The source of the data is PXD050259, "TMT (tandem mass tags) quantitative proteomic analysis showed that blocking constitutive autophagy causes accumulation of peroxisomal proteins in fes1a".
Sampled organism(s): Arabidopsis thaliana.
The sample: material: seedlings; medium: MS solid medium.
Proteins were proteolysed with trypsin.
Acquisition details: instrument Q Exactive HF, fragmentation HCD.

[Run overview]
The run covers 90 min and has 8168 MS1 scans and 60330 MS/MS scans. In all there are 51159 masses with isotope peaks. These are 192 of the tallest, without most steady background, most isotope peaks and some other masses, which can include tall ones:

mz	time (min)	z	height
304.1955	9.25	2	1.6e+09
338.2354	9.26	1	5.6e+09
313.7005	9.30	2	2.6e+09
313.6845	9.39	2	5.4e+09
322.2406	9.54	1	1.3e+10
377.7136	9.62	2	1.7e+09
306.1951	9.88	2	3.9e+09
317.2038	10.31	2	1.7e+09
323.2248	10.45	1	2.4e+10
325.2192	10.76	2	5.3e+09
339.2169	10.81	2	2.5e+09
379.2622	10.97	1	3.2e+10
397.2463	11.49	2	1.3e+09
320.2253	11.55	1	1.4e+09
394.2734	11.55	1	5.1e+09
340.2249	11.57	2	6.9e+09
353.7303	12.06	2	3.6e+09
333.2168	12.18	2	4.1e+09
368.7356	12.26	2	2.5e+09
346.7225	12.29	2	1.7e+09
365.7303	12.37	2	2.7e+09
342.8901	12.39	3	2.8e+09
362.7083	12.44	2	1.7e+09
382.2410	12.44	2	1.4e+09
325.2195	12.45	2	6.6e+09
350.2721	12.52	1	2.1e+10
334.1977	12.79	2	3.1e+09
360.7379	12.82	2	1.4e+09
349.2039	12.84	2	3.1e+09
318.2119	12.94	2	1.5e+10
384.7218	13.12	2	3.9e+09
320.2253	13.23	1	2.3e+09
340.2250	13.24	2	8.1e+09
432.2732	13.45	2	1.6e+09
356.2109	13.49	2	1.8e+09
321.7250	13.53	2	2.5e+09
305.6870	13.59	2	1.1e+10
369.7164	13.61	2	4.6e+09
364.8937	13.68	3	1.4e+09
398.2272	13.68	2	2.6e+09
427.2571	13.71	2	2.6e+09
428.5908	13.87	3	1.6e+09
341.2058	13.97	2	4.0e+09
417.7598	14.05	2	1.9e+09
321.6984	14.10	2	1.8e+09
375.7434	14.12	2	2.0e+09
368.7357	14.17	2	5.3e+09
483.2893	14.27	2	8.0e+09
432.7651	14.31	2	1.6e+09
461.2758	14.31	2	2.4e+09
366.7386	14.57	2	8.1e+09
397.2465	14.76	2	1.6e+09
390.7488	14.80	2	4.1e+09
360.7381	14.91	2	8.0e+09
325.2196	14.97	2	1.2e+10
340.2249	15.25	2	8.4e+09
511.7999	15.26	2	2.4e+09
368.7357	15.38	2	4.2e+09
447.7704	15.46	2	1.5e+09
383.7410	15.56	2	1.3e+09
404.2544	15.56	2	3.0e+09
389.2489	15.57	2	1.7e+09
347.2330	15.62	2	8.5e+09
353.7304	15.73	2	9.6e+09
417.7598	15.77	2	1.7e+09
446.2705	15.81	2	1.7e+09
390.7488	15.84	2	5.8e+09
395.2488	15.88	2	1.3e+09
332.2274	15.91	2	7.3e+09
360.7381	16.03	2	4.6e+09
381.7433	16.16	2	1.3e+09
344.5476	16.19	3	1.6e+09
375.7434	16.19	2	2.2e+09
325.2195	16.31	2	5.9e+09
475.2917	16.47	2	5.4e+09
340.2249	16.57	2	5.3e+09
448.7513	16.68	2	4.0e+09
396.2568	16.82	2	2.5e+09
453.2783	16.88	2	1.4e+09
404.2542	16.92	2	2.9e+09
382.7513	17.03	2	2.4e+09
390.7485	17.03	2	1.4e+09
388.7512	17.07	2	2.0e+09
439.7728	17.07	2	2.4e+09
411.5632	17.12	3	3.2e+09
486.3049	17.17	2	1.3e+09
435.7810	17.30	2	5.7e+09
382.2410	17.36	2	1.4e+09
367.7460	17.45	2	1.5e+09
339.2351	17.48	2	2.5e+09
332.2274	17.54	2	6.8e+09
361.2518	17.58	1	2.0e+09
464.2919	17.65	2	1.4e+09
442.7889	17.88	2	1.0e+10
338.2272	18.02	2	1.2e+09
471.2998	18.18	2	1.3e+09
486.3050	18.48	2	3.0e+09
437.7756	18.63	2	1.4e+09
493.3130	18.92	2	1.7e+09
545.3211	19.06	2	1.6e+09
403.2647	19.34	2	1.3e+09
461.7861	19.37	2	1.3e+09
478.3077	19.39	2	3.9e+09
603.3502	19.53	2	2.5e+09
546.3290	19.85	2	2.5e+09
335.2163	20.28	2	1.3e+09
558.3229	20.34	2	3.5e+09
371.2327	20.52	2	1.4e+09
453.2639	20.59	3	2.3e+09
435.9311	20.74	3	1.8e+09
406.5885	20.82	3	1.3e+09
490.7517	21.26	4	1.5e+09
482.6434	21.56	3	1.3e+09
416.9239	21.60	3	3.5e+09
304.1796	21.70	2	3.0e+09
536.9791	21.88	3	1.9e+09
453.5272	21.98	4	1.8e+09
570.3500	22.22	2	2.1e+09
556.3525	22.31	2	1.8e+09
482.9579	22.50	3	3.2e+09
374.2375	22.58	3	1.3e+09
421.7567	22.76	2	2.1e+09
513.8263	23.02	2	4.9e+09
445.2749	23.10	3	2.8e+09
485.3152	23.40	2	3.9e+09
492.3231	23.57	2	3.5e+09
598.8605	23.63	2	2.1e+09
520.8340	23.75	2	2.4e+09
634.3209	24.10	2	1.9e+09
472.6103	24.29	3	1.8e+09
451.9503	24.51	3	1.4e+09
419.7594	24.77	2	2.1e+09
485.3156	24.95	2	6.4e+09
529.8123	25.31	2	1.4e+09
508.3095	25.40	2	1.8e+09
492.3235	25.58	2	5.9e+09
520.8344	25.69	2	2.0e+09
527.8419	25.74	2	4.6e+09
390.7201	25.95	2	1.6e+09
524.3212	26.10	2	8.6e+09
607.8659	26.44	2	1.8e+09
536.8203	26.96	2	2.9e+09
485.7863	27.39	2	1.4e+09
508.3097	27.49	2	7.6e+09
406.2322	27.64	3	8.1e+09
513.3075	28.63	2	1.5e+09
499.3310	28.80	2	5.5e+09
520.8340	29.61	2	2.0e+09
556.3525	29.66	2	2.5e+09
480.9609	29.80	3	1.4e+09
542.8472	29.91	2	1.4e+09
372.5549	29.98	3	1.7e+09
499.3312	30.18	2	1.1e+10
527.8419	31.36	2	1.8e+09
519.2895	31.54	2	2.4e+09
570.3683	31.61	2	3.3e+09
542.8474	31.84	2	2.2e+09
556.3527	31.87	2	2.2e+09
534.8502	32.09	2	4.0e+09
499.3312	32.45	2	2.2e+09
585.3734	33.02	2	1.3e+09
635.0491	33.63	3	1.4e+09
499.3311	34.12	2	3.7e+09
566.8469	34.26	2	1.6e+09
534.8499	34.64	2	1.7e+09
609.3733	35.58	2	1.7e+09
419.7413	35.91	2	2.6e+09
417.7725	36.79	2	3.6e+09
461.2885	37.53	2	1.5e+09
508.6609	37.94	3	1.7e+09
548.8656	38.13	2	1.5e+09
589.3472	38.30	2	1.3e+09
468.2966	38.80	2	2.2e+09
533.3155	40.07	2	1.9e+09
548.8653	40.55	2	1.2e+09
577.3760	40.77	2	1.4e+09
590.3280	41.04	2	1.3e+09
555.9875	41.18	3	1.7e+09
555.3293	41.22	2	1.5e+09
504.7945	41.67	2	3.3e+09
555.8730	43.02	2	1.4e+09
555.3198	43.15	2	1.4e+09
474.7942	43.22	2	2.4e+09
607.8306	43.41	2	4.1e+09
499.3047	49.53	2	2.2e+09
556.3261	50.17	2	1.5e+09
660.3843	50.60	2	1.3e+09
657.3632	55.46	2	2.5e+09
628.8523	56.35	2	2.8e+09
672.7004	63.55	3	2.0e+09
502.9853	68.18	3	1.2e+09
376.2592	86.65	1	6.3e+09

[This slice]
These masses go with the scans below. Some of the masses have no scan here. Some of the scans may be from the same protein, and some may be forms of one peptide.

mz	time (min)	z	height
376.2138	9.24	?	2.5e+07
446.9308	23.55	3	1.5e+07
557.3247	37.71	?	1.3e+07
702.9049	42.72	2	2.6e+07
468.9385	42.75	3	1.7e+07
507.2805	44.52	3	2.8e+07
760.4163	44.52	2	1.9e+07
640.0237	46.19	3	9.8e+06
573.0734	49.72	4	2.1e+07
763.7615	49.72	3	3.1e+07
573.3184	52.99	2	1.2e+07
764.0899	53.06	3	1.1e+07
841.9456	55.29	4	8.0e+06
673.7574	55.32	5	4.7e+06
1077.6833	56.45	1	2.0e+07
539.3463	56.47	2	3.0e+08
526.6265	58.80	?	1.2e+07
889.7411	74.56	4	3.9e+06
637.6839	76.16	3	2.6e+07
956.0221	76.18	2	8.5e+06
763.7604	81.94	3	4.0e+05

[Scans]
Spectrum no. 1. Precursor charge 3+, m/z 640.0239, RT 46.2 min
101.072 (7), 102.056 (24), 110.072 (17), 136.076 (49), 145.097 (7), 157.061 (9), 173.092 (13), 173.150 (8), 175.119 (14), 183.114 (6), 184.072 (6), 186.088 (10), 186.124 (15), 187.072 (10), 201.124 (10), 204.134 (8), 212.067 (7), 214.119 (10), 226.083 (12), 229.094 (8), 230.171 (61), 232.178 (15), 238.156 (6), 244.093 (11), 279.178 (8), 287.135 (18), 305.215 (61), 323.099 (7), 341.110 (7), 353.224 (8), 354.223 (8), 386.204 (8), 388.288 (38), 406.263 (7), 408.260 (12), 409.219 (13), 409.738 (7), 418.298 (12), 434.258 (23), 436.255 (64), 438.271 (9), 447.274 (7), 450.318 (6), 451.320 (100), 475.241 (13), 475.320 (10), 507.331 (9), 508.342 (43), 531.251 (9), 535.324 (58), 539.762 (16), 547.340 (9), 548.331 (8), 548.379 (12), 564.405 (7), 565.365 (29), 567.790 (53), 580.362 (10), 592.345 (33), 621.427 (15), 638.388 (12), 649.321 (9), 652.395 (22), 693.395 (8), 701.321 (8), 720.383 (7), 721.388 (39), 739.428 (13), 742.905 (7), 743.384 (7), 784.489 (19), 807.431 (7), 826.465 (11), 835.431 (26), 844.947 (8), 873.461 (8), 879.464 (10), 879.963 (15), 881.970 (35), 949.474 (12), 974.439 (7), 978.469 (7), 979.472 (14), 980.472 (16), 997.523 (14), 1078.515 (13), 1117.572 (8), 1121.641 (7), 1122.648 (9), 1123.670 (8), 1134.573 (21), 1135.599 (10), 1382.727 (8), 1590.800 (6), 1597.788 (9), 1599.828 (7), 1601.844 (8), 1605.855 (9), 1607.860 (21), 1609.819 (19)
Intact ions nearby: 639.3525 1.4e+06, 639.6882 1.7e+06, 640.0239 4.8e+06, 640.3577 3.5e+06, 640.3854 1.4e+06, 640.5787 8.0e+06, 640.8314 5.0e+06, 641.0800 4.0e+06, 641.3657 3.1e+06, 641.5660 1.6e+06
Annotated peaks: y1 at 451.320 | y2 at 508.342 | y3 at 621.427 | y4 at 784.489 | y11^2 at 742.905 | b1 at 434.258 | b2 at 547.340 | b4^2 at 409.738 | b8 at 1134.573 | b8^2 at 567.790 | b9^2 at 649.321 | a1 at 406.263 | imm. E at 102.056 | imm. Y at 136.076 | tag ion at 305.215
Suggested sequence: [TMTpro]-ELRDGGSDYLGK[TMTpro] (0.99)

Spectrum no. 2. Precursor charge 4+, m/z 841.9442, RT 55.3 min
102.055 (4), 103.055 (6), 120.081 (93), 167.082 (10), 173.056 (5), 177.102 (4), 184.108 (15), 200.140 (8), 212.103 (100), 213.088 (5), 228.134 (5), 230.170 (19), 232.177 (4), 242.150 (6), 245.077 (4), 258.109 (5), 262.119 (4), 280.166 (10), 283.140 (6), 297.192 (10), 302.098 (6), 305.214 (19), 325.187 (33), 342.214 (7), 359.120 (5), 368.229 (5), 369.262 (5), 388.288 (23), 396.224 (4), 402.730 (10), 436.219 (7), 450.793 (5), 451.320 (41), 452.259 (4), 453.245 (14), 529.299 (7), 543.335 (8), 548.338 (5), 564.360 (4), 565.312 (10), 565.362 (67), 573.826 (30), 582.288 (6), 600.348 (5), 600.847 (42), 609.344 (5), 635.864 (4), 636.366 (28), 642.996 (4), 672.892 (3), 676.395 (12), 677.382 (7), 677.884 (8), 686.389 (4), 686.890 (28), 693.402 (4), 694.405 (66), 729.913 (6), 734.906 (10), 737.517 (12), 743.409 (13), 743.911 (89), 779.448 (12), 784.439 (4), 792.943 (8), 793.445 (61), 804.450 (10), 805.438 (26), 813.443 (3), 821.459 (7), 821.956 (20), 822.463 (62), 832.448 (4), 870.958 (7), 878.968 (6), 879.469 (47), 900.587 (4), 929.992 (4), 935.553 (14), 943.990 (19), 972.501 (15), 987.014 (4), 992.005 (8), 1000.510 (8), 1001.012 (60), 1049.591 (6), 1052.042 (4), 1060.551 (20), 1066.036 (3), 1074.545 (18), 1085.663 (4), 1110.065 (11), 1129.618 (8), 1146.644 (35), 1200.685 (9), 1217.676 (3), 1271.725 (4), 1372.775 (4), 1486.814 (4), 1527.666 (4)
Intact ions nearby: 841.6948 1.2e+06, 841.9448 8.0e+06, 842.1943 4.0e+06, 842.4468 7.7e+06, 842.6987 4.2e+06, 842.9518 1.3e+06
Annotated peaks: y1 at 451.320 | y2 at 565.362 | y3 at 694.405 | y4 at 822.463 | y5 at 935.553 | y6 at 1049.591 | y7 at 1146.644 | y7^2 at 573.826 | y8 at 1217.676 | y8^2 at 609.344 | b1 at 737.517 | b1^2 at 369.262 | b2 at 900.587 | b2^2 at 450.793 | b4 at 1085.663 | b4^2 at 543.335 | b5 at 1200.685 | b5^2 at 600.847 | b6 at 1271.725 | b6^2 at 636.366 | b7 at 1372.775 | b7^2 at 686.890 | b8 at 1486.814 | b8^2 at 743.911 | b9^2 at 793.445 | b10^2 at 821.956 | b11^2 at 879.469 | b12^2 at 943.990 | b13^2 at 972.501 | b14^2 at 1001.012 | b15^2 at 1074.545 | b16^2 at 1110.065 | y2-NH3 at 548.338 | y3-H2O at 676.395 | y3-NH3 at 677.382 | y4-H2O at 804.450 | y4-NH3 at 805.438 | y4-H2O^2 at 402.730 | y7-NH3 at 1129.618 | y7-NH3^2 at 565.312 | b7-H2O^2 at 677.884 | b8-H2O^2 at 734.906 | b9-H2O^2 at 784.439 | b10-NH3^2 at 813.443 | b11-NH3^2 at 870.958 | b14-H2O^2 at 992.005 | b15-NH3^2 at 1066.036 | int(GD) at 173.056 | int(PN-CO) at 184.108 | int(NI-CO) at 200.140 | int(PN) at 212.103 | int(NI) at 228.134 | int(IQ) at 242.150 | int(DE) at 245.077 | int(QE) at 258.109 | int(GGF) at 262.119 | int(APN) at 283.140 | int(GDE) at 302.098 | int(PNI) at 325.187 | int(GDEG) at 359.120 | int(APNI) at 396.224 | int(PNIQ) at 453.245 | int(PNIQE) at 582.288 | imm. E at 102.055 | imm. F at 120.081 | tag ion at 305.214
Suggested sequence: [TMTpro]-K[TMTpro]YGQDATNVGDEGGFAPNIQENK[TMTpro] (0.99)

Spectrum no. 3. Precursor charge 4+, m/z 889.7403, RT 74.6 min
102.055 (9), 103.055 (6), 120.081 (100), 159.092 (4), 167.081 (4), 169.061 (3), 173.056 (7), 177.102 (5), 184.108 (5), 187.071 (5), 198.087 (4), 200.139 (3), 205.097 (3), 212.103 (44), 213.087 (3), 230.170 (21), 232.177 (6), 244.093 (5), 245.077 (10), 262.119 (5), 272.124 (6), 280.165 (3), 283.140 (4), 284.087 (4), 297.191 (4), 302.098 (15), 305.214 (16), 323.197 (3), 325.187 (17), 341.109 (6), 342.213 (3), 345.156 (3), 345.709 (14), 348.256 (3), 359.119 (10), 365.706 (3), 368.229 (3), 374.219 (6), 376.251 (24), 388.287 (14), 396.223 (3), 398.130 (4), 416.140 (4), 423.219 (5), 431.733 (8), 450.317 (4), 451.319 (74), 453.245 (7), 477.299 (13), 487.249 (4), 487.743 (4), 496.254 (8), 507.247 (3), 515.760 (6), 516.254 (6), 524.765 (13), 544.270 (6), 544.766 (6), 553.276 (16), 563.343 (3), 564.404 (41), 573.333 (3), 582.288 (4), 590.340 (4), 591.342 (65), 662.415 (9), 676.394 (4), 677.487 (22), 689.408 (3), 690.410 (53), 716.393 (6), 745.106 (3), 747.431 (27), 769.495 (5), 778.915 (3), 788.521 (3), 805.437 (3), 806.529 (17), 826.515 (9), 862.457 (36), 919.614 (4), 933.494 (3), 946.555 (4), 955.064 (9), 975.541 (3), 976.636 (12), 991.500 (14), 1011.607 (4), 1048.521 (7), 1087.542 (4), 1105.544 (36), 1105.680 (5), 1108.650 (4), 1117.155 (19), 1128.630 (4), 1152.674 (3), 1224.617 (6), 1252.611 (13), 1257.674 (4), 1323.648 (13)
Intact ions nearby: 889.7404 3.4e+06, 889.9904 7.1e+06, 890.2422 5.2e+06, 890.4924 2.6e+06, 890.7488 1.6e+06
Annotated peaks: y1 at 451.319 | y2 at 564.404 | y3 at 677.487 | y4 at 806.529 | y5 at 919.614 | y6 at 976.636 | y7 at 1105.680 | y8^2 at 769.495 | y9^2 at 826.515 | y11^2 at 955.064 | y12^2 at 1011.607 | y14^2 at 1117.155 | y14^3 at 745.106 | y15^2 at 1152.674 | b1 at 376.251 | b2 at 477.299 | b3 at 591.342 | b4 at 690.410 | b5 at 747.431 | b6 at 862.457 | b7 at 991.500 | b8 at 1048.521 | b9 at 1105.544 | b10 at 1252.611 | b11 at 1323.648 | y4-H2O at 788.521 | y11-NH3^2 at 946.555 | y14-NH3^2 at 1108.650 | b3-H2O at 573.333 | b9-H2O at 1087.542 | a1 at 348.256 | a3 at 563.343 | a4 at 662.415 | a10 at 1224.617 | int(EG-H2O) at 169.061 | int(GD) at 173.056 | int(GF-CO) at 177.102 | int(PN-CO) at 184.108 | int(EG) at 187.071 | int(GF) at 205.097 | int(PN) at 212.103 | int(EN) at 244.093 | int(DE) at 245.077 | int(GGF) at 262.119 | int(VGD) at 272.124 | int(APN) at 283.140 | int(GDE-H2O) at 284.087 | int(GDE) at 302.098 | int(PNI) at 325.187 | int(GDEG) at 359.119 | int(APNI) at 396.223 | int(PNIQ) at 453.245 | int(PNIQE) at 582.288 | int(ENK[TMTpro]) at 676.394 | int(ENK[TMTpro]E) at 805.437 | imm. E at 102.055 | imm. F at 120.081 | tag ion at 305.214
Suggested sequence: [TMTpro]-ATNVGDEGGFAPNIQENK[TMTpro]EGLELLK[TMTpro] (0.99)

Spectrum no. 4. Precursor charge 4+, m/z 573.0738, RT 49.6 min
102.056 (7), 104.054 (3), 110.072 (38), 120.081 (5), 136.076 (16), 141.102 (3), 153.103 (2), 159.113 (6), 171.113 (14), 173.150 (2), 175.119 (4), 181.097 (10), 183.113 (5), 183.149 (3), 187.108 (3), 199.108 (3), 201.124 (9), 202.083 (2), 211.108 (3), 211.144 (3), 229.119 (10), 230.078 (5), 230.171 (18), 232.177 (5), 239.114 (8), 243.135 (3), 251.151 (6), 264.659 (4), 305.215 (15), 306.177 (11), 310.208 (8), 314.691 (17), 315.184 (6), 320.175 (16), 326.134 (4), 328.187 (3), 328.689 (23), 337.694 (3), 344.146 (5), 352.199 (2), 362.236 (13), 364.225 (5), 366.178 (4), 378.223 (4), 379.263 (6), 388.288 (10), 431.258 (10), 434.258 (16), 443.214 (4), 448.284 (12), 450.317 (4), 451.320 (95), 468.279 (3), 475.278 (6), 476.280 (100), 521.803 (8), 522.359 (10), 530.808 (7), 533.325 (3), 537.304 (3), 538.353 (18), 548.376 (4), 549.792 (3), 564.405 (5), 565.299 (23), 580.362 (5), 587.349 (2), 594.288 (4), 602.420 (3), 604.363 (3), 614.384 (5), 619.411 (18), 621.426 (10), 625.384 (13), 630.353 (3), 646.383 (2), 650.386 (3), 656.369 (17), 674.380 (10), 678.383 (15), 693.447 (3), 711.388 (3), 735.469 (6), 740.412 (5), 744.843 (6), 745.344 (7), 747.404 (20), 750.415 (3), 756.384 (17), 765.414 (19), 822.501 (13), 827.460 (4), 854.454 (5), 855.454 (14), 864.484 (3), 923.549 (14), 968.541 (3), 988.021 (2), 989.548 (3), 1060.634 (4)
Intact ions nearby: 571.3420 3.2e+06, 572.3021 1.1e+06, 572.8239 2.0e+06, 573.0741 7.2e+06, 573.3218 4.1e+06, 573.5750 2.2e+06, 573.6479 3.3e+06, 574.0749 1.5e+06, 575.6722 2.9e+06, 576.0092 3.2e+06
Annotated peaks: y1 at 451.320 | y2 at 564.405 | y3 at 621.426 | y4 at 735.469 | y5 at 822.501 | y6 at 923.549 | y7^2 at 530.808 | y8^2 at 587.349 | b1 at 362.236 | b2 at 476.280 | b4 at 674.380 | y7-H2O^2 at 521.803 | b4-H2O at 656.369 | a2 at 448.284 | a4 at 646.383 | int(EVD-H2O) at 326.134 | int(VEV) at 328.187 | int(EVD) at 344.146 | int(IHT) at 352.199 | int(DIH) at 366.178 | int(VEVD) at 443.214 | imm. E at 102.056 | imm. H at 110.072 | tag ion at 305.215
Suggested sequence: [TMTpro]-GNPTVEVDIHTSNGIK[TMTpro] (0.99)

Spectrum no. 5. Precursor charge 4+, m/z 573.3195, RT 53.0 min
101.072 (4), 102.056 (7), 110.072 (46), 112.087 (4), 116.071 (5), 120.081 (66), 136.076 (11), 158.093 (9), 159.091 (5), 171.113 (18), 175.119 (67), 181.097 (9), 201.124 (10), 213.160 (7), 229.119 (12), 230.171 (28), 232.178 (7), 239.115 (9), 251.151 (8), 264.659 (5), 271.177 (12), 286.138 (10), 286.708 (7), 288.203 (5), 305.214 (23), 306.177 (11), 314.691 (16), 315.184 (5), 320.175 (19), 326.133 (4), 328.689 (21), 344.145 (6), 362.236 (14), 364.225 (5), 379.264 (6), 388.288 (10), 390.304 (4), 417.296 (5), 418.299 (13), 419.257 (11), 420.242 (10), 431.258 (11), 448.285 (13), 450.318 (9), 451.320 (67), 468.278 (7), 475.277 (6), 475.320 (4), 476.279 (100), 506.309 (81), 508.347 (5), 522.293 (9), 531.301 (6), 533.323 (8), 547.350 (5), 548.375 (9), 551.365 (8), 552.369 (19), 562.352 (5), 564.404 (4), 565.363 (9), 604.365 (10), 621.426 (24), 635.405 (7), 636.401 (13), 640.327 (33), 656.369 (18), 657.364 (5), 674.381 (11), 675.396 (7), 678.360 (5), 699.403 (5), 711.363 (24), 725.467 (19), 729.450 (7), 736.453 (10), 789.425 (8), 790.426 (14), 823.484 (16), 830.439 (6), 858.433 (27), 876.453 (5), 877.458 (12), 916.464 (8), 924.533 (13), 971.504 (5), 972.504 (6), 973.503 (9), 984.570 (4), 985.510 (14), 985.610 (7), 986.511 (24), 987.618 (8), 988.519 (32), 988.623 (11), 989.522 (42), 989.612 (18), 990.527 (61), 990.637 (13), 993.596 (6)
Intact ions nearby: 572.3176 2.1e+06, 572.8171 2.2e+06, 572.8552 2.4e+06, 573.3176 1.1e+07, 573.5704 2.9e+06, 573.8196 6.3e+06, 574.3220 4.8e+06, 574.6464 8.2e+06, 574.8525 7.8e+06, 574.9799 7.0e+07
Against scan 4, the neutral mass is about 0.98 Da heavier. Shared peaks include that scan's b1, b2, b4, y1, y2 and y3. Moved by the same mass, divided by the ion's charge: that scan's y4 to 736.453, y5 to 823.484, y6 to 924.533, y7^2 to 531.301.
Annotated peaks: y1 at 451.320 | y2 at 564.404 | y3 at 621.426 | y4 at 736.453 | y5 at 823.484 | y6 at 924.533 | y7^2 at 531.301 | b1 at 362.236 | b2 at 476.279 | b4 at 674.381 | y7-H2O^2 at 522.293 | b4-H2O at 656.369 | a2 at 448.285 | int(N[Deamidated]GI) at 286.138 | int(EVD-H2O) at 326.133 | int(EVD) at 344.145 | imm. E at 102.056 | imm. H at 110.072 | tag ion at 305.214
Suggested sequence: [TMTpro]-GNPTVEVDIHTSN[Deamidated]GIK[TMTpro] (0.99)

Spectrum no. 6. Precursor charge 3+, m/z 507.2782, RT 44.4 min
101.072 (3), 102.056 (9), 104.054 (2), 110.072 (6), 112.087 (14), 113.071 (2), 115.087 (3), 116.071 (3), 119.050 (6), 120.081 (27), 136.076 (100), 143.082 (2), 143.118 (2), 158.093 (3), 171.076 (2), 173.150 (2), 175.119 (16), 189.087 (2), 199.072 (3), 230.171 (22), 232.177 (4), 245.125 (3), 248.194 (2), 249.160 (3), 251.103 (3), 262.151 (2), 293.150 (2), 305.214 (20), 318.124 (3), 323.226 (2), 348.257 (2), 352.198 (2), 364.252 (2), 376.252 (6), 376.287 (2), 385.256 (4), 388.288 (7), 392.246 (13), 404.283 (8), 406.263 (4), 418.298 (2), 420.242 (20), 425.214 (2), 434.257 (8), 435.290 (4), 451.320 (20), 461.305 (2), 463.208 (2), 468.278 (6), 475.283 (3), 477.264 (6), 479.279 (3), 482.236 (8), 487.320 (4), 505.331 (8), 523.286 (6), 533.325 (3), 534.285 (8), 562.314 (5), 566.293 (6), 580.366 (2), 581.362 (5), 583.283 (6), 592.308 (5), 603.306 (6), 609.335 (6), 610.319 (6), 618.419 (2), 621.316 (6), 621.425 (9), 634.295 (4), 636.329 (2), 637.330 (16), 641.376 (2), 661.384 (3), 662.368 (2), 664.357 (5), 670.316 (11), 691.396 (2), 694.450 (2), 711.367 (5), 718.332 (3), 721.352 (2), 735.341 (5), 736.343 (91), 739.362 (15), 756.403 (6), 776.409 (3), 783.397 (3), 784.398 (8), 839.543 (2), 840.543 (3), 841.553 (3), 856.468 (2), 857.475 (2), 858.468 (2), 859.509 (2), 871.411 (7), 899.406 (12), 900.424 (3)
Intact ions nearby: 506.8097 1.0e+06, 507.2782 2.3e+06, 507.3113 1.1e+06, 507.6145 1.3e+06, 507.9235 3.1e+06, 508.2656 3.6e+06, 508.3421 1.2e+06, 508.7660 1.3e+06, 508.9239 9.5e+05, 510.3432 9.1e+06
Compared with scan 1, this peptide measures about 398.24 Da lighter. Recurring here: scan 1's y1 and y3. Shifted by that mass: that scan's b8 to 736.343 (b5 here).
Annotated peaks: y1 at 451.320 | y3 at 621.425 | b1 at 420.242 | b2 at 477.264 | b3 at 534.285 | b4 at 621.316 | b5 at 736.343 | b6 at 899.406 | b4-H2O at 603.306 | b5-H2O at 718.332 | a1 at 392.246 | a6 at 871.411 | imm. Y at 136.076 | tag ion at 305.214
Suggested sequence: [TMTpro]-DGGSDYLGK[TMTpro] (0.98)
Likely co-fragmented peptide: [TMTpro]-SMSELSTGYSR (3+), giving y1 at 175.119 | y2 at 262.151 | y3 at 425.214 | y4 at 482.236 | b2 at 523.286 | y5 at 583.283 | b3 at 610.319 | y6 at 670.316 | b4 at 739.362 | y7 at 783.397

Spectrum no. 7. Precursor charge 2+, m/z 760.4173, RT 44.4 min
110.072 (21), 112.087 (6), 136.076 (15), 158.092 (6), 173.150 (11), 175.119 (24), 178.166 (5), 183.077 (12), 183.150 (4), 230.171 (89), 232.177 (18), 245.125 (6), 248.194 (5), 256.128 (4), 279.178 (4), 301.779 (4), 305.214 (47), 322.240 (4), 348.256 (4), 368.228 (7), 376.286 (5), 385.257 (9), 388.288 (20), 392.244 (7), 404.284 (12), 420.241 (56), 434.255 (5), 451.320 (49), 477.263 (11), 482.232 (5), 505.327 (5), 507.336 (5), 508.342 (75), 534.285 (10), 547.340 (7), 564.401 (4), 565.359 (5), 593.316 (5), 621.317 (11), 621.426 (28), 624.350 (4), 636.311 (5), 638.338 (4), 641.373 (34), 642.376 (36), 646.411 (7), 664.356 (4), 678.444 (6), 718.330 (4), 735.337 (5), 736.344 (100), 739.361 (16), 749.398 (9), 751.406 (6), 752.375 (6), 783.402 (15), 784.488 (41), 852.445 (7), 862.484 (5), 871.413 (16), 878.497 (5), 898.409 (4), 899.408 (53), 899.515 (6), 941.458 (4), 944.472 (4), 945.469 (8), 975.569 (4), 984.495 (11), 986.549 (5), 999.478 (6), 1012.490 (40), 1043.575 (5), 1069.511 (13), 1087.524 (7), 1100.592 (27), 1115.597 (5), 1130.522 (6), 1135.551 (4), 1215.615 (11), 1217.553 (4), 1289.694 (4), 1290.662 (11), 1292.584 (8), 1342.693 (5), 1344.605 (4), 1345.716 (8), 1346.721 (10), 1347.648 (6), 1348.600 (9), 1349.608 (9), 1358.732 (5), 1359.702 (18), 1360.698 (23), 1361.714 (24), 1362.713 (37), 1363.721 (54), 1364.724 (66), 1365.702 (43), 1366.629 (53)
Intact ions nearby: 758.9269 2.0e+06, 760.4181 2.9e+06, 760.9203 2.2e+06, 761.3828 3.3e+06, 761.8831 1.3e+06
Same neutral mass as scan 6, at another charge and at about the same time. The peaks in common include scan 6's b1, b2, b3, b4, b5, b6, y1 and y3.
Annotated peaks: y1 at 451.320 | y2 at 508.342 | y3 at 621.426 | y4 at 784.488 | y5 at 899.515 | y6 at 986.549 | y7 at 1043.575 | y8 at 1100.592 | b1 at 420.241 | b2 at 477.263 | b3 at 534.285 | b4 at 621.317 | b5 at 736.344 | b6 at 899.408 | b7 at 1012.490 | b8 at 1069.511 | b5-H2O at 718.330 | a1 at 392.244 | a6 at 871.413 | a7 at 984.495 | prec-H2O^2 at 751.406 | imm. Y at 136.076 | tag ion at 305.214
Suggested sequence: [TMTpro]-DGGSDYLGK[TMTpro] (0.99)

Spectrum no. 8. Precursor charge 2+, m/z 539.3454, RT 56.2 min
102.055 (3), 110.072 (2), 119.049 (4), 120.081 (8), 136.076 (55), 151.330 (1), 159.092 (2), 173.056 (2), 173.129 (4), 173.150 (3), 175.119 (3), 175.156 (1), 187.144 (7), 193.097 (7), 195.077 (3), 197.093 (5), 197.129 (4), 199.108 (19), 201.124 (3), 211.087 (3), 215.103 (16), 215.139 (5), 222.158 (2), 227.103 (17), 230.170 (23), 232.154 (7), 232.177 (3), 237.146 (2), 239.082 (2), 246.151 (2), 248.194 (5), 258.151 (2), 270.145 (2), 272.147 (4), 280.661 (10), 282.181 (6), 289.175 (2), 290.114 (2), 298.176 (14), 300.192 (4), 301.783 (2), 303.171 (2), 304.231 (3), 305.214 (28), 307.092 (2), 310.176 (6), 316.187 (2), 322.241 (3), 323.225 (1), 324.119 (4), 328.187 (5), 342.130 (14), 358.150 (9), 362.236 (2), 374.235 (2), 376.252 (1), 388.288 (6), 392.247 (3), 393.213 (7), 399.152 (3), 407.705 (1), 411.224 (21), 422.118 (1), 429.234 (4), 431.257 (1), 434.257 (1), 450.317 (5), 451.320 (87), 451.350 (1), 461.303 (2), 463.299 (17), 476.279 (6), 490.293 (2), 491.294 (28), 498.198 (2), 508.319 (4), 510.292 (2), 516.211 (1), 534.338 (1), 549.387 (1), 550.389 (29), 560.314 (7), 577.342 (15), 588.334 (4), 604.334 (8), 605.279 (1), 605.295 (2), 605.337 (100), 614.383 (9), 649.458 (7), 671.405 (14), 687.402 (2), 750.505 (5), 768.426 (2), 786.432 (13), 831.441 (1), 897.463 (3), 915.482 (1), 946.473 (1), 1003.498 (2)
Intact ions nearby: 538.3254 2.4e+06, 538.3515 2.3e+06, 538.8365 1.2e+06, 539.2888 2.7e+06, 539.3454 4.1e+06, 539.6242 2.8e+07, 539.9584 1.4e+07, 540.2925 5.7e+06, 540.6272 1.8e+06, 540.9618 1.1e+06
Annotated peaks: y1 at 451.320 | y2 at 550.389 | y3 at 649.458 | y4 at 750.505 | b2 at 215.103 | b3 at 328.187 | b4 at 429.234 | b2-H2O at 197.093 | b3-H2O at 310.176 | b4-H2O at 411.224 | b5-H2O at 510.292 | a3 at 300.192 | int(TIT-H2O) at 298.176 | int(TIT) at 316.187 | tag ion at 305.214
Suggested sequence: [Acetyl]-ATITVVK[TMTpro] (0.99)

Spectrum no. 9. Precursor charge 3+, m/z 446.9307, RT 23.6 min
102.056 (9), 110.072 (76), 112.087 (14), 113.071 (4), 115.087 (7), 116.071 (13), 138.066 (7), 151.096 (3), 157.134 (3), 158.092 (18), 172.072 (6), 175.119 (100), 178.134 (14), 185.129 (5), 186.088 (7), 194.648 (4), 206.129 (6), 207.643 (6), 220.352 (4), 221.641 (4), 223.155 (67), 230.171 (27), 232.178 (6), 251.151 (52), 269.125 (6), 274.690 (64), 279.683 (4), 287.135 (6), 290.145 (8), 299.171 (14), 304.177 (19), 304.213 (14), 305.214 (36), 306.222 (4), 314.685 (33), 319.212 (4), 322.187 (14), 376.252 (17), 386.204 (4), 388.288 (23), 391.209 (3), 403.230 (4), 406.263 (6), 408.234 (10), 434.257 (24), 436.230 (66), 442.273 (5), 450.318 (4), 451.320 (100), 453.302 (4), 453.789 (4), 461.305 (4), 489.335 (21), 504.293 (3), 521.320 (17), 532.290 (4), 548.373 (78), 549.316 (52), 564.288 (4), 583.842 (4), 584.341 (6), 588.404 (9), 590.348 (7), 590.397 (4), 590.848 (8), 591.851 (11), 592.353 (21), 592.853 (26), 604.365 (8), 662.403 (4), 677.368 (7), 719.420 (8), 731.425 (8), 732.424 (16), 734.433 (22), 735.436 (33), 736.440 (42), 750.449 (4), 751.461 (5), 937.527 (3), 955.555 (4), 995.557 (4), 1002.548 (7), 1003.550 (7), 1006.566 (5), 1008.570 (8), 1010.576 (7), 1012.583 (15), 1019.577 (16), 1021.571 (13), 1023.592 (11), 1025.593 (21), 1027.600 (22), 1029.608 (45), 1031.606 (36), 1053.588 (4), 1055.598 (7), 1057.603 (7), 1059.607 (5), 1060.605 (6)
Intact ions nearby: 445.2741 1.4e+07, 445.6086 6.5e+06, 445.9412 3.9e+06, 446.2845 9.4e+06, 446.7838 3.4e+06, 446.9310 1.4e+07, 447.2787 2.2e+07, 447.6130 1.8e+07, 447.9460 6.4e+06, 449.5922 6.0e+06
Annotated peaks: y1 at 451.320 | y2 at 548.373 | y2^2 at 274.690 | b2 at 251.151 | b3 at 322.187 | b4 at 436.230 | b5 at 549.316 | b7 at 677.368 | y9-NH3^2 at 592.853 | b3-H2O at 304.177 | b5-NH3 at 532.290 | a2 at 223.155 | a4 at 408.234 | a5 at 521.320 | int(GNP) at 269.125 | int(IAN) at 299.171 | imm. H at 110.072 | tag ion at 305.214
Suggested sequence: HIANLAGNPK[TMTpro] (0.99)

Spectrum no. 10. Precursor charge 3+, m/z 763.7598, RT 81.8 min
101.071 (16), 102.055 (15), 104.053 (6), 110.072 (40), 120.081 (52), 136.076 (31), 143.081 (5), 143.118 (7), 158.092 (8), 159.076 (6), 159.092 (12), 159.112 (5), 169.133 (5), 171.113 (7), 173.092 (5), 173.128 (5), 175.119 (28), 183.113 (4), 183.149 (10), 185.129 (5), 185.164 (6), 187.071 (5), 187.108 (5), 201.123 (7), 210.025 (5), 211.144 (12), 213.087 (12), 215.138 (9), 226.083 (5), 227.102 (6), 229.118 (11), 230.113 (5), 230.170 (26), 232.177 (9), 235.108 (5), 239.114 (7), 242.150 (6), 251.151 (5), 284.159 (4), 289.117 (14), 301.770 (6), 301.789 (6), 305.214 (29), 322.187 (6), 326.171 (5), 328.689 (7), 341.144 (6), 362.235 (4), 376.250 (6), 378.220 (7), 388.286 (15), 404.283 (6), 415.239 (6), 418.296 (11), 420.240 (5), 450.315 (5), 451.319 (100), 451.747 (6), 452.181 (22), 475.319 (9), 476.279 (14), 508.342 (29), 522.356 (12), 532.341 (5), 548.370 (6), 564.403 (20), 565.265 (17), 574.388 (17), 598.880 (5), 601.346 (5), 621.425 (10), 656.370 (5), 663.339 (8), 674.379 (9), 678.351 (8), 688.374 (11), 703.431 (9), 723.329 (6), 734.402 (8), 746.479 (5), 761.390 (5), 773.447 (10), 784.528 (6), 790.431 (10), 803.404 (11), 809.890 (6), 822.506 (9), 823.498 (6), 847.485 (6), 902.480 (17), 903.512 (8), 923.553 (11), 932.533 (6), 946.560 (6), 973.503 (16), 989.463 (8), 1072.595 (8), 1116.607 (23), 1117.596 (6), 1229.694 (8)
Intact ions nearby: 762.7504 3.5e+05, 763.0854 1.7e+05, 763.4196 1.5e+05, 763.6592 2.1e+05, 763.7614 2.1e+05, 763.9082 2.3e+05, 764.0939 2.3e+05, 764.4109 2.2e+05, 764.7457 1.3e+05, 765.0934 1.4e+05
The same neutral mass as scan 4, at another charge, but 32 min later. Shared peaks include scan 4's b1, b2, b4, y1, y2, y3, y5 and y6.
Annotated peaks: y1 at 451.319 | y2 at 564.403 | y3 at 621.425 | y5 at 822.506 | y6 at 923.553 | b1 at 362.235 | b2 at 476.279 | b4 at 674.379 | b5 at 773.447 | b6 at 902.480 | b4-H2O at 656.370 | imm. E at 102.055 | imm. H at 110.072 | tag ion at 305.214
Suggested sequence: [TMTpro]-GNPTVEVDIHTSNGIK[TMTpro] (0.99)

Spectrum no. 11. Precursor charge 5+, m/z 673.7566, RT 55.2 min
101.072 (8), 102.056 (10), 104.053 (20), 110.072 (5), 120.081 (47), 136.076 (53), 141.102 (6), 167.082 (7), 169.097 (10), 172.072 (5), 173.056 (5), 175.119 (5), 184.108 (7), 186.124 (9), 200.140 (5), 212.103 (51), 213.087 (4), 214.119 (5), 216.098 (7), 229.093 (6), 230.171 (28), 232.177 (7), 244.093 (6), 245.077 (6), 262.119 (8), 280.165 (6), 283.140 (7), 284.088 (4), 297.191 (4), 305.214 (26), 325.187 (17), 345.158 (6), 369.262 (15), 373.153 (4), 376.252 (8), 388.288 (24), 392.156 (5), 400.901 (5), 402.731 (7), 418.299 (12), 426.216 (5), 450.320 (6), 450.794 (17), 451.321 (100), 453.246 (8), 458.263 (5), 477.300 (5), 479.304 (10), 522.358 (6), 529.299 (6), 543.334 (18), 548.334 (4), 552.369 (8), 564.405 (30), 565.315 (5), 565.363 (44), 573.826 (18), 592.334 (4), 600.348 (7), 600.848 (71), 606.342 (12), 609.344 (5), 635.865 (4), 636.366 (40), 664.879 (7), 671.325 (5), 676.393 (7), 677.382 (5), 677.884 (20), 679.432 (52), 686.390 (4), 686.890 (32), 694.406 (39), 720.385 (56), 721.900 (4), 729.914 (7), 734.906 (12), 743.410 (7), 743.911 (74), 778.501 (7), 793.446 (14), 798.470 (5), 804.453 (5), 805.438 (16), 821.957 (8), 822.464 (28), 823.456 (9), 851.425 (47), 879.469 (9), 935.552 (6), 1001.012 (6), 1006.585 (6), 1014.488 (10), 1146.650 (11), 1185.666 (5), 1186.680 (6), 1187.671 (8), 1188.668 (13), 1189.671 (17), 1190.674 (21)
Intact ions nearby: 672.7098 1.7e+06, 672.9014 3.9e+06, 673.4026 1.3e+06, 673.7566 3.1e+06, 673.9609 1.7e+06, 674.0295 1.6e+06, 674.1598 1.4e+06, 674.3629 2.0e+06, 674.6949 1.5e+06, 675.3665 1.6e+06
The same neutral mass as scan 2, at another charge and at about the same time. Shared peaks include scan 2's y1, y2, y3, y4, y5, y7, y7^2 and y8^2.
Annotated peaks: y1 at 451.321 | y2 at 565.363 | y3 at 694.406 | y4 at 822.464 | y5 at 935.552 | y7 at 1146.650 | y7^2 at 573.826 | y8^2 at 609.344 | b1^2 at 369.262 | b2^2 at 450.794 | b3^2 at 479.304 | b4^2 at 543.334 | b5^2 at 600.848 | b6^2 at 636.366 | b7^2 at 686.890 | b8^2 at 743.911 | b9^2 at 793.446 | b10^2 at 821.957 | b11^2 at 879.469 | b14^2 at 1001.012 | y2-NH3 at 548.334 | y3-H2O at 676.393 | y3-NH3 at 677.382 | y4-H2O at 804.453 | y4-NH3 at 805.438 | y4-H2O^2 at 402.731 | y7-NH3^2 at 565.315 | b5-NH3^2 at 592.334 | b7-H2O^2 at 677.884 | b8-H2O^2 at 734.906 | int(AP-CO) at 141.102 | int(AP) at 169.097 | int(GD) at 173.056 | int(PN-CO) at 184.108 | int(NV-CO) at 186.124 | int(PN) at 212.103 | int(NV) at 214.119 | int(TN) at 216.098 | int(QD) at 244.093 | int(DE) at 245.077 | int(GGF) at 262.119 | int(APN) at 283.140 | int(PNI) at 325.187 | int(PNIQ) at 453.246 | imm. Q at 101.072 | imm. E at 102.056 | imm. F at 120.081 | imm. Y at 136.076 | tag ion at 305.214
Suggested sequence: [TMTpro]-K[TMTpro]YGQDATNVGDEGGFAPNIQENK[TMTpro] (0.99)
Likely co-fragmented peptide: [TMTpro]-ATENMYGGNVDLK[TMTpro] (3+), giving b2 at 477.300 | y2 at 564.405 | b3 at 606.342 | y3 at 679.432 | b4 at 720.385 | y4 at 778.501 | b5 at 851.425 | y7 at 1006.585 | b6 at 1014.488

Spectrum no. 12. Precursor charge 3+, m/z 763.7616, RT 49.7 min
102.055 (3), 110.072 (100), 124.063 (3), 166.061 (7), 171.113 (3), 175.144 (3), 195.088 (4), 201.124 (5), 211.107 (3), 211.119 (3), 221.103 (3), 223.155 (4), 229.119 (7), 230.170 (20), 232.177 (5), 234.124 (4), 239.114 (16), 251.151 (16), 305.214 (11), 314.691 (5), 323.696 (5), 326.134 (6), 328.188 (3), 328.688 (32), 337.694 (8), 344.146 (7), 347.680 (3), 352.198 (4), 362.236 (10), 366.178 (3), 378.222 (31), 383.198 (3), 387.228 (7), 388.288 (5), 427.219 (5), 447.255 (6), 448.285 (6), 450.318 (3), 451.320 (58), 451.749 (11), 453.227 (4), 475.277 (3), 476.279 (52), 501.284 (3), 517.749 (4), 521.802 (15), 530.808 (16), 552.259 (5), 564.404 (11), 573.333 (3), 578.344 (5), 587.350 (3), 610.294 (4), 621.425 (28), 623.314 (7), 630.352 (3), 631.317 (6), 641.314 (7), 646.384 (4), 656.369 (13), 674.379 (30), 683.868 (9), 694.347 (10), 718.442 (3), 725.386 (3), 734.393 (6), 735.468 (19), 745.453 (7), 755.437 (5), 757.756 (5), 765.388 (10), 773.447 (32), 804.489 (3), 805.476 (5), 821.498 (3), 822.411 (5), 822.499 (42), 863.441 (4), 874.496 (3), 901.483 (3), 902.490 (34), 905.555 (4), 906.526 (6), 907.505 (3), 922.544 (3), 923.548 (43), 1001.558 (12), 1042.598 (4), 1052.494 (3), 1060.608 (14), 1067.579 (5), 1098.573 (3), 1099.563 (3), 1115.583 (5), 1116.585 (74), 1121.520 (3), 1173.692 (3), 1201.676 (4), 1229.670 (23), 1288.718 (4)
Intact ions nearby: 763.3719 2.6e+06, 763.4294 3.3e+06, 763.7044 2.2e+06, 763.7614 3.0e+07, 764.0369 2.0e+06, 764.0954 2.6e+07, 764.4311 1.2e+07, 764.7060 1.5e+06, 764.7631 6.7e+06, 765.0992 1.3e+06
Same neutral mass as scan 4, in a different charge state and at about the same time. Shared peaks include that scan's y1, y2, y3, y4, y5, y6, y7^2 and y8^2.
Annotated peaks: y1 at 451.320 | y2 at 564.404 | y3 at 621.425 | y4 at 735.468 | y5 at 822.499 | y6 at 923.548 | y7 at 1060.608 | y7^2 at 530.808 | y8 at 1173.692 | y8^2 at 587.350 | y9 at 1288.718 | y14^2 at 907.505 | b1 at 362.236 | b2 at 476.279 | b3 at 573.333 | b4 at 674.379 | b5 at 773.447 | b6 at 902.490 | b7 at 1001.558 | b8 at 1116.585 | b9 at 1229.670 | b10^2 at 683.868 | b11^2 at 734.393 | b14^2 at 863.441 | y4-NH3 at 718.442 | y5-H2O at 804.489 | y5-NH3 at 805.476 | y6-NH3 at 906.526 | y7-H2O at 1042.598 | y7-H2O^2 at 521.802 | y8-H2O^2 at 578.344 | b4-H2O at 656.369 | b5-H2O at 755.437 | b8-H2O at 1098.573 | b8-NH3 at 1099.563 | b11-H2O^2 at 725.386 | a2 at 448.285 | a4 at 646.384 | a5 at 745.453 | a6 at 874.496 | a9 at 1201.676 | prec-H2O^3 at 757.756 | int(GI) at 171.113 | int(TV) at 201.124 | int(VE-H2O) at 211.107 | int(HT-CO) at 211.119 | int(HT-H2O) at 221.103 | int(IH-CO) at 223.155 | int(VE) at 229.119 | int(HT) at 239.114 | int(IH) at 251.151 | int(EVD-H2O) at 326.134 | int(VEV) at 328.188 | int(EVD) at 344.146 | int(IHT) at 352.198 | int(DIH) at 366.178 | int(PTVE) at 427.219 | int(PTVEVD) at 641.314 | imm. E at 102.055 | imm. H at 110.072 | tag ion at 305.214
Suggested sequence: [TMTpro]-GNPTVEVDIHTSNGIK[TMTpro] (0.99)

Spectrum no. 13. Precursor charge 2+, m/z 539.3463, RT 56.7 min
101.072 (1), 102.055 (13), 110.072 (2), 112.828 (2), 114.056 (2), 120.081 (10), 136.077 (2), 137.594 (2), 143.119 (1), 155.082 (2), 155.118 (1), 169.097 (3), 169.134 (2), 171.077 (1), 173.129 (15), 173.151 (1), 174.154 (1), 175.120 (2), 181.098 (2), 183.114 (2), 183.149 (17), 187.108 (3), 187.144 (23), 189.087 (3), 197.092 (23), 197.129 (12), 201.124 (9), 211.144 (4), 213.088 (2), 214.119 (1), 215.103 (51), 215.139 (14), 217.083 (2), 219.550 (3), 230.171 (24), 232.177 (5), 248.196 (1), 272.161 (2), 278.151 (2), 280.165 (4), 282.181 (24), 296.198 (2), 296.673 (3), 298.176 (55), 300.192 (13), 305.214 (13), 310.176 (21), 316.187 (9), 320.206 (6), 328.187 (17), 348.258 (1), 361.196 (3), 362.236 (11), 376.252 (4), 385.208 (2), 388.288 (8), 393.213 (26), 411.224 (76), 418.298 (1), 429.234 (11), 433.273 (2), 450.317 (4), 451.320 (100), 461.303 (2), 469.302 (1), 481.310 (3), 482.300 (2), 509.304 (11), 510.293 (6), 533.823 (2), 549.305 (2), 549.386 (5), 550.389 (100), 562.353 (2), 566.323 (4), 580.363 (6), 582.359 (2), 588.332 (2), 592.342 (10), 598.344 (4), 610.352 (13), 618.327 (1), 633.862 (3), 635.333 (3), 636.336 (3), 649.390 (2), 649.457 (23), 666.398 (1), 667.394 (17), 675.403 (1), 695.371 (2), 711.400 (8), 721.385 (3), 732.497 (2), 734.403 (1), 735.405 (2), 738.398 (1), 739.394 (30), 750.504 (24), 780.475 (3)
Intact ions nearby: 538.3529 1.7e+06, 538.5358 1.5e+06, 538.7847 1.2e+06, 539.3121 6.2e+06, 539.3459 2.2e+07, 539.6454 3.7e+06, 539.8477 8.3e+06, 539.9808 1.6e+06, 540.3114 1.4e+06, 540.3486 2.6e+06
The same precursor as scan 8. Recurring here: scan 8's b2, b3, b4, y1, y2, y3 and y4.
Annotated peaks: y1 at 451.320 | y2 at 550.389 | y3 at 649.457 | y4 at 750.504 | b1 at 114.056 | b2 at 215.103 | b3 at 328.187 | b4 at 429.234 | y4-H2O at 732.497 | b2-H2O at 197.092 | b3-H2O at 310.176 | b4-H2O at 411.224 | b5-H2O at 510.293 | a2 at 187.108 | a3 at 300.192 | int(TV-CO) at 173.129 | int(TV-H2O) at 183.114 | int(TI-CO) at 187.144 | int(TI-H2O) at 197.129 | int(TV) at 201.124 | int(TI) at 215.139 | int(TIT-H2O) at 298.176 | int(TIT) at 316.187 | tag ion at 305.214
Suggested sequence: [Acetyl]-ATITVVK[TMTpro] (0.99)

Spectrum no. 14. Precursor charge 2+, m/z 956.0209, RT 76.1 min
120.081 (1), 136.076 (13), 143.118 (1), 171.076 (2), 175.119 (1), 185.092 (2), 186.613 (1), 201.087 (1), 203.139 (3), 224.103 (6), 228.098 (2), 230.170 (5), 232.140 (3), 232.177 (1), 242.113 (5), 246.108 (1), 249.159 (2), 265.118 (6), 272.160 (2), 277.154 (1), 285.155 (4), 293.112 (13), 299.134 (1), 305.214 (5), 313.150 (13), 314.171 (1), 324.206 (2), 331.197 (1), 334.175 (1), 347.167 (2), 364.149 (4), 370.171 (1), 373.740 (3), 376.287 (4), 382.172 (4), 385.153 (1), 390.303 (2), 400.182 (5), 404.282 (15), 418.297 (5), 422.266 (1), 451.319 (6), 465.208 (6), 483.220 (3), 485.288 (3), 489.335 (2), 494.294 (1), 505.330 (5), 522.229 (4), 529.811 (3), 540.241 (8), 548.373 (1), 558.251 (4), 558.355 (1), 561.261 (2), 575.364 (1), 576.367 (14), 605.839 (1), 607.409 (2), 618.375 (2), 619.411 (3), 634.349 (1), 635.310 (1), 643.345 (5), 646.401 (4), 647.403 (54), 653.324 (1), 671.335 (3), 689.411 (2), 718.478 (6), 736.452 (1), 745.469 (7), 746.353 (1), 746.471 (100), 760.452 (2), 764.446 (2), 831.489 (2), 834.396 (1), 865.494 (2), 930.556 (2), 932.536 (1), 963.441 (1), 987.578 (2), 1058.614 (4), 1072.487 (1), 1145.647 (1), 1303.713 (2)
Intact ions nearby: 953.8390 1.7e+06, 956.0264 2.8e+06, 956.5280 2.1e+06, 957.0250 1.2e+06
Annotated peaks: y2 at 203.139 | b1 at 404.282 | b2 at 505.330 | b3 at 576.367 | b4 at 647.403 | b5 at 746.471 | b7 at 930.556 | b8 at 987.578 | b9 at 1058.614 | b10 at 1145.647 | b12 at 1303.713 | y3-H2O at 314.171 | b3-H2O at 558.355 | a1 at 376.287 | a3 at 548.373 | a4 at 619.411 | a5 at 718.478 | int(PS) at 185.092 | int(EA) at 201.087 | int(PSG-H2O) at 224.103 | int(STG-H2O) at 228.098 | int(PSG) at 242.113 | int(STG) at 246.108 | int(IY-CO) at 249.159 | int(YE-CO) at 265.118 | int(TGI) at 272.160 | int(IY) at 277.154 | int(YE) at 293.112 | int(PSGA) at 313.150 | int(GIY) at 334.175 | int(YEA) at 364.149 | int(PSGAS) at 400.182 | imm. Y at 136.076 | tag ion at 305.214
Suggested sequence: [TMTpro]-VTAAVPSGASTGIYEAL (0.99)

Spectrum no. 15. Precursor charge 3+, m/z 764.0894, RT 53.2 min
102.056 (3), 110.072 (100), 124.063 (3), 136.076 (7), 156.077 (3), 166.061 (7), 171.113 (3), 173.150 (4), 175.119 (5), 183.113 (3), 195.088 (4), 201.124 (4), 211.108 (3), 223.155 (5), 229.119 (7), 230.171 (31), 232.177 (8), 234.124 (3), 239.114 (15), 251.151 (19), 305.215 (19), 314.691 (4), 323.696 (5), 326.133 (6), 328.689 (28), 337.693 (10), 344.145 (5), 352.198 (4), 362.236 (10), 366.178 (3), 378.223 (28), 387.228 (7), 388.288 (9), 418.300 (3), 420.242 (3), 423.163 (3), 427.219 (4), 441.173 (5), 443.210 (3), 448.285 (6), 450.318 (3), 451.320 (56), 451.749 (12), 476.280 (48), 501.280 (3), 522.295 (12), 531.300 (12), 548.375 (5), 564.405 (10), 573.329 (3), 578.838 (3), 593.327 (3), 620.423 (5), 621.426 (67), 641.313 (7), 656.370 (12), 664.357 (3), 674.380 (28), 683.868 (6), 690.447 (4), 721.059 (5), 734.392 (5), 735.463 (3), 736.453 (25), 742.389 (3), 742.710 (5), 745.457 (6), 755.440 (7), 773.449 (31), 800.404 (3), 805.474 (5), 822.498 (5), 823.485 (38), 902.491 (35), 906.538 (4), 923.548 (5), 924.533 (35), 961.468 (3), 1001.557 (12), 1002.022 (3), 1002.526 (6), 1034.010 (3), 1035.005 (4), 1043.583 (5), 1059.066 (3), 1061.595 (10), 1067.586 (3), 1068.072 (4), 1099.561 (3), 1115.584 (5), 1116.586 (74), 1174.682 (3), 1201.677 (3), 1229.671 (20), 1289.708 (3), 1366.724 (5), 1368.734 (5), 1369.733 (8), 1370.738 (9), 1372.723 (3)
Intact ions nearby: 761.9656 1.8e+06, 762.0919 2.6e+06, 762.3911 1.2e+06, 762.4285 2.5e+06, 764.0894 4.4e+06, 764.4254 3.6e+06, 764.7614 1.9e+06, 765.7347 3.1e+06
Same neutral mass as scan 5, in a different charge state and at about the same time. Recurring here: that scan's b4, y1, y2, y3, y4, y5, y6 and y7^2.
Annotated peaks: y1 at 451.320 | y2 at 564.405 | y3 at 621.426 | y4 at 736.453 | y5 at 823.485 | y6 at 924.533 | y7 at 1061.595 | y7^2 at 531.300 | y8 at 1174.682 | y9 at 1289.708 | b1 at 362.236 | b2 at 476.280 | b3 at 573.329 | b4 at 674.380 | b5 at 773.449 | b6 at 902.491 | b7 at 1001.557 | b8 at 1116.586 | b9 at 1229.671 | b10 at 1366.724 | b10^2 at 683.868 | b11^2 at 734.392 | y5-H2O at 805.474 | y7-H2O at 1043.583 | y7-H2O^2 at 522.295 | y8-H2O^2 at 578.838 | b4-H2O at 656.370 | b5-H2O at 755.440 | b8-NH3 at 1099.561 | a2 at 448.285 | a5 at 745.457 | a9 at 1201.677 | int(GI) at 171.113 | int(TV-H2O) at 183.113 | int(TV) at 201.124 | int(VE-H2O) at 211.108 | int(IH-CO) at 223.155 | int(VE) at 229.119 | int(HT) at 239.114 | int(IH) at 251.151 | int(EVD-H2O) at 326.133 | int(EVD) at 344.145 | int(IHT) at 352.198 | int(DIH) at 366.178 | int(PTVE) at 427.219 | int(HTSN[Deamidated]) at 441.173 | int(PTVEVD) at 641.313 | imm. E at 102.056 | imm. H at 110.072 | tag ion at 305.215
Suggested sequence: [TMTpro]-GNPTVEVDIHTSN[Deamidated]GIK[TMTpro] (0.99)

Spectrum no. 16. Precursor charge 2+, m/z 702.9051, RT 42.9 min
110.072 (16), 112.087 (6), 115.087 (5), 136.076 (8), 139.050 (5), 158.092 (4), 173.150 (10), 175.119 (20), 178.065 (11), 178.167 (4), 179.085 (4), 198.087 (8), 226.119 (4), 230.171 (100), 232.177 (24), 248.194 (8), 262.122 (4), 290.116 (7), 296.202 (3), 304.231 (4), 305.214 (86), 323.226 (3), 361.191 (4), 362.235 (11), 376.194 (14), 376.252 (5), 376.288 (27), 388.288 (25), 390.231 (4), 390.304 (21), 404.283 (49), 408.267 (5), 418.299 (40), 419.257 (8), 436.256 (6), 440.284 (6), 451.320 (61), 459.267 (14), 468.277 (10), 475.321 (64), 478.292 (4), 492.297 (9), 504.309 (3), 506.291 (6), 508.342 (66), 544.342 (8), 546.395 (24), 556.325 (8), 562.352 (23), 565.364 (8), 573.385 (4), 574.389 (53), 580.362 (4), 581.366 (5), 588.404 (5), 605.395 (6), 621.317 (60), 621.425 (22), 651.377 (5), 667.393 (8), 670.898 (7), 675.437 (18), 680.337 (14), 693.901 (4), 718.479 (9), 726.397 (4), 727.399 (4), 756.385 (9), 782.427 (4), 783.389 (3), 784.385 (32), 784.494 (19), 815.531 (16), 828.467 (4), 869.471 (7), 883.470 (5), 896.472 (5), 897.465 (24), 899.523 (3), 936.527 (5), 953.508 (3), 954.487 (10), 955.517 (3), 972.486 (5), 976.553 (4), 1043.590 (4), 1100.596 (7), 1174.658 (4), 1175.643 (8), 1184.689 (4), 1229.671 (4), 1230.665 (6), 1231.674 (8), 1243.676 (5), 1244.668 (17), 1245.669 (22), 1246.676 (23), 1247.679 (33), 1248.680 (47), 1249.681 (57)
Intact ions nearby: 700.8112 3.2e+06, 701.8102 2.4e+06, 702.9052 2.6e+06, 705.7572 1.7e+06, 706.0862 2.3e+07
Relative to scan 6, the neutral mass is about 115.02 Da lighter. Shared peaks include scan 6's y1 and y3. Shifted by that mass: scan 6's b3 to 419.257 (b2 here), b4 to 506.291 (b3 here), b5 to 621.317 (b4 here), b6 to 784.385 (b5 here).
Annotated peaks: y1 at 451.320 | y2 at 508.342 | y3 at 621.425 | y4 at 784.494 | y5 at 899.523 | b1 at 362.235 | b2 at 419.257 | b3 at 506.291 | b4 at 621.317 | b5 at 784.385 | b6 at 897.465 | b7 at 954.487 | a3 at 478.292 | a5 at 756.385 | a6 at 869.471 | prec-H2O^2 at 693.901 | imm. Y at 136.076 | tag ion at 305.214
Suggested sequence: [TMTpro]-GGSDYLGK[TMTpro] (0.99)

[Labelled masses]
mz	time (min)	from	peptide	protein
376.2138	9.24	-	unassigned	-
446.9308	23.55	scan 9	HIANLAGNPK[TMTpro]	ENO2
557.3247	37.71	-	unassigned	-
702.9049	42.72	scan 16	[TMTpro]-GGSDYLGK[TMTpro]	ENO2
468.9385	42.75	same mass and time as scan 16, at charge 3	[TMTpro]-GGSDYLGK[TMTpro]	ENO2
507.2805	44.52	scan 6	[TMTpro]-DGGSDYLGK[TMTpro]	ENO2
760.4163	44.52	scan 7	[TMTpro]-DGGSDYLGK[TMTpro]	ENO2
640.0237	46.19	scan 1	[TMTpro]-ELRDGGSDYLGK[TMTpro]	ENO2
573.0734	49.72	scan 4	[TMTpro]-GNPTVEVDIHTSNGIK[TMTpro]	ENO2
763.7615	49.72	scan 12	[TMTpro]-GNPTVEVDIHTSNGIK[TMTpro]	ENO2
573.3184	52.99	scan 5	[TMTpro]-GNPTVEVDIHTSN[Deamidated]GIK[TMTpro]	ENO2
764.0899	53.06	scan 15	[TMTpro]-GNPTVEVDIHTSN[Deamidated]GIK[TMTpro]	ENO2
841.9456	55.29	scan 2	[TMTpro]-K[TMTpro]YGQDATNVGDEGGFAPNIQENK[TMTpro]	ENO2
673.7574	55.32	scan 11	[TMTpro]-K[TMTpro]YGQDATNVGDEGGFAPNIQENK[TMTpro]	ENO2
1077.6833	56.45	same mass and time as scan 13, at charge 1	[Acetyl]-ATITVVK[TMTpro]	ENO2 (or a close relative)
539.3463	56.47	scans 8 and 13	[Acetyl]-ATITVVK[TMTpro]	ENO2 (or a close relative)
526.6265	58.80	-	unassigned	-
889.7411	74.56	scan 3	[TMTpro]-ATNVGDEGGFAPNIQENK[TMTpro]EGLELLK[TMTpro]	ENO2
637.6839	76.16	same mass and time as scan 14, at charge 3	[TMTpro]-VTAAVPSGASTGIYEAL	ENO2
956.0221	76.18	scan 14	[TMTpro]-VTAAVPSGASTGIYEAL	ENO2
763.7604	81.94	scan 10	[TMTpro]-GNPTVEVDIHTSNGIK[TMTpro]	ENO2

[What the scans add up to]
- Scans 1, 2, 3, 4, 5, 6, 7, 8, 9, 10, 11, 12, 13, 14, 15 and 16: 9 peptides of Bifunctional enolase 2/transcriptional activator (ENO2, P25696). These scans cover residues 2-8, 17-61, 138-147 and 204-233 of its 444 residues. 1 of the peptides could also come from a close relative.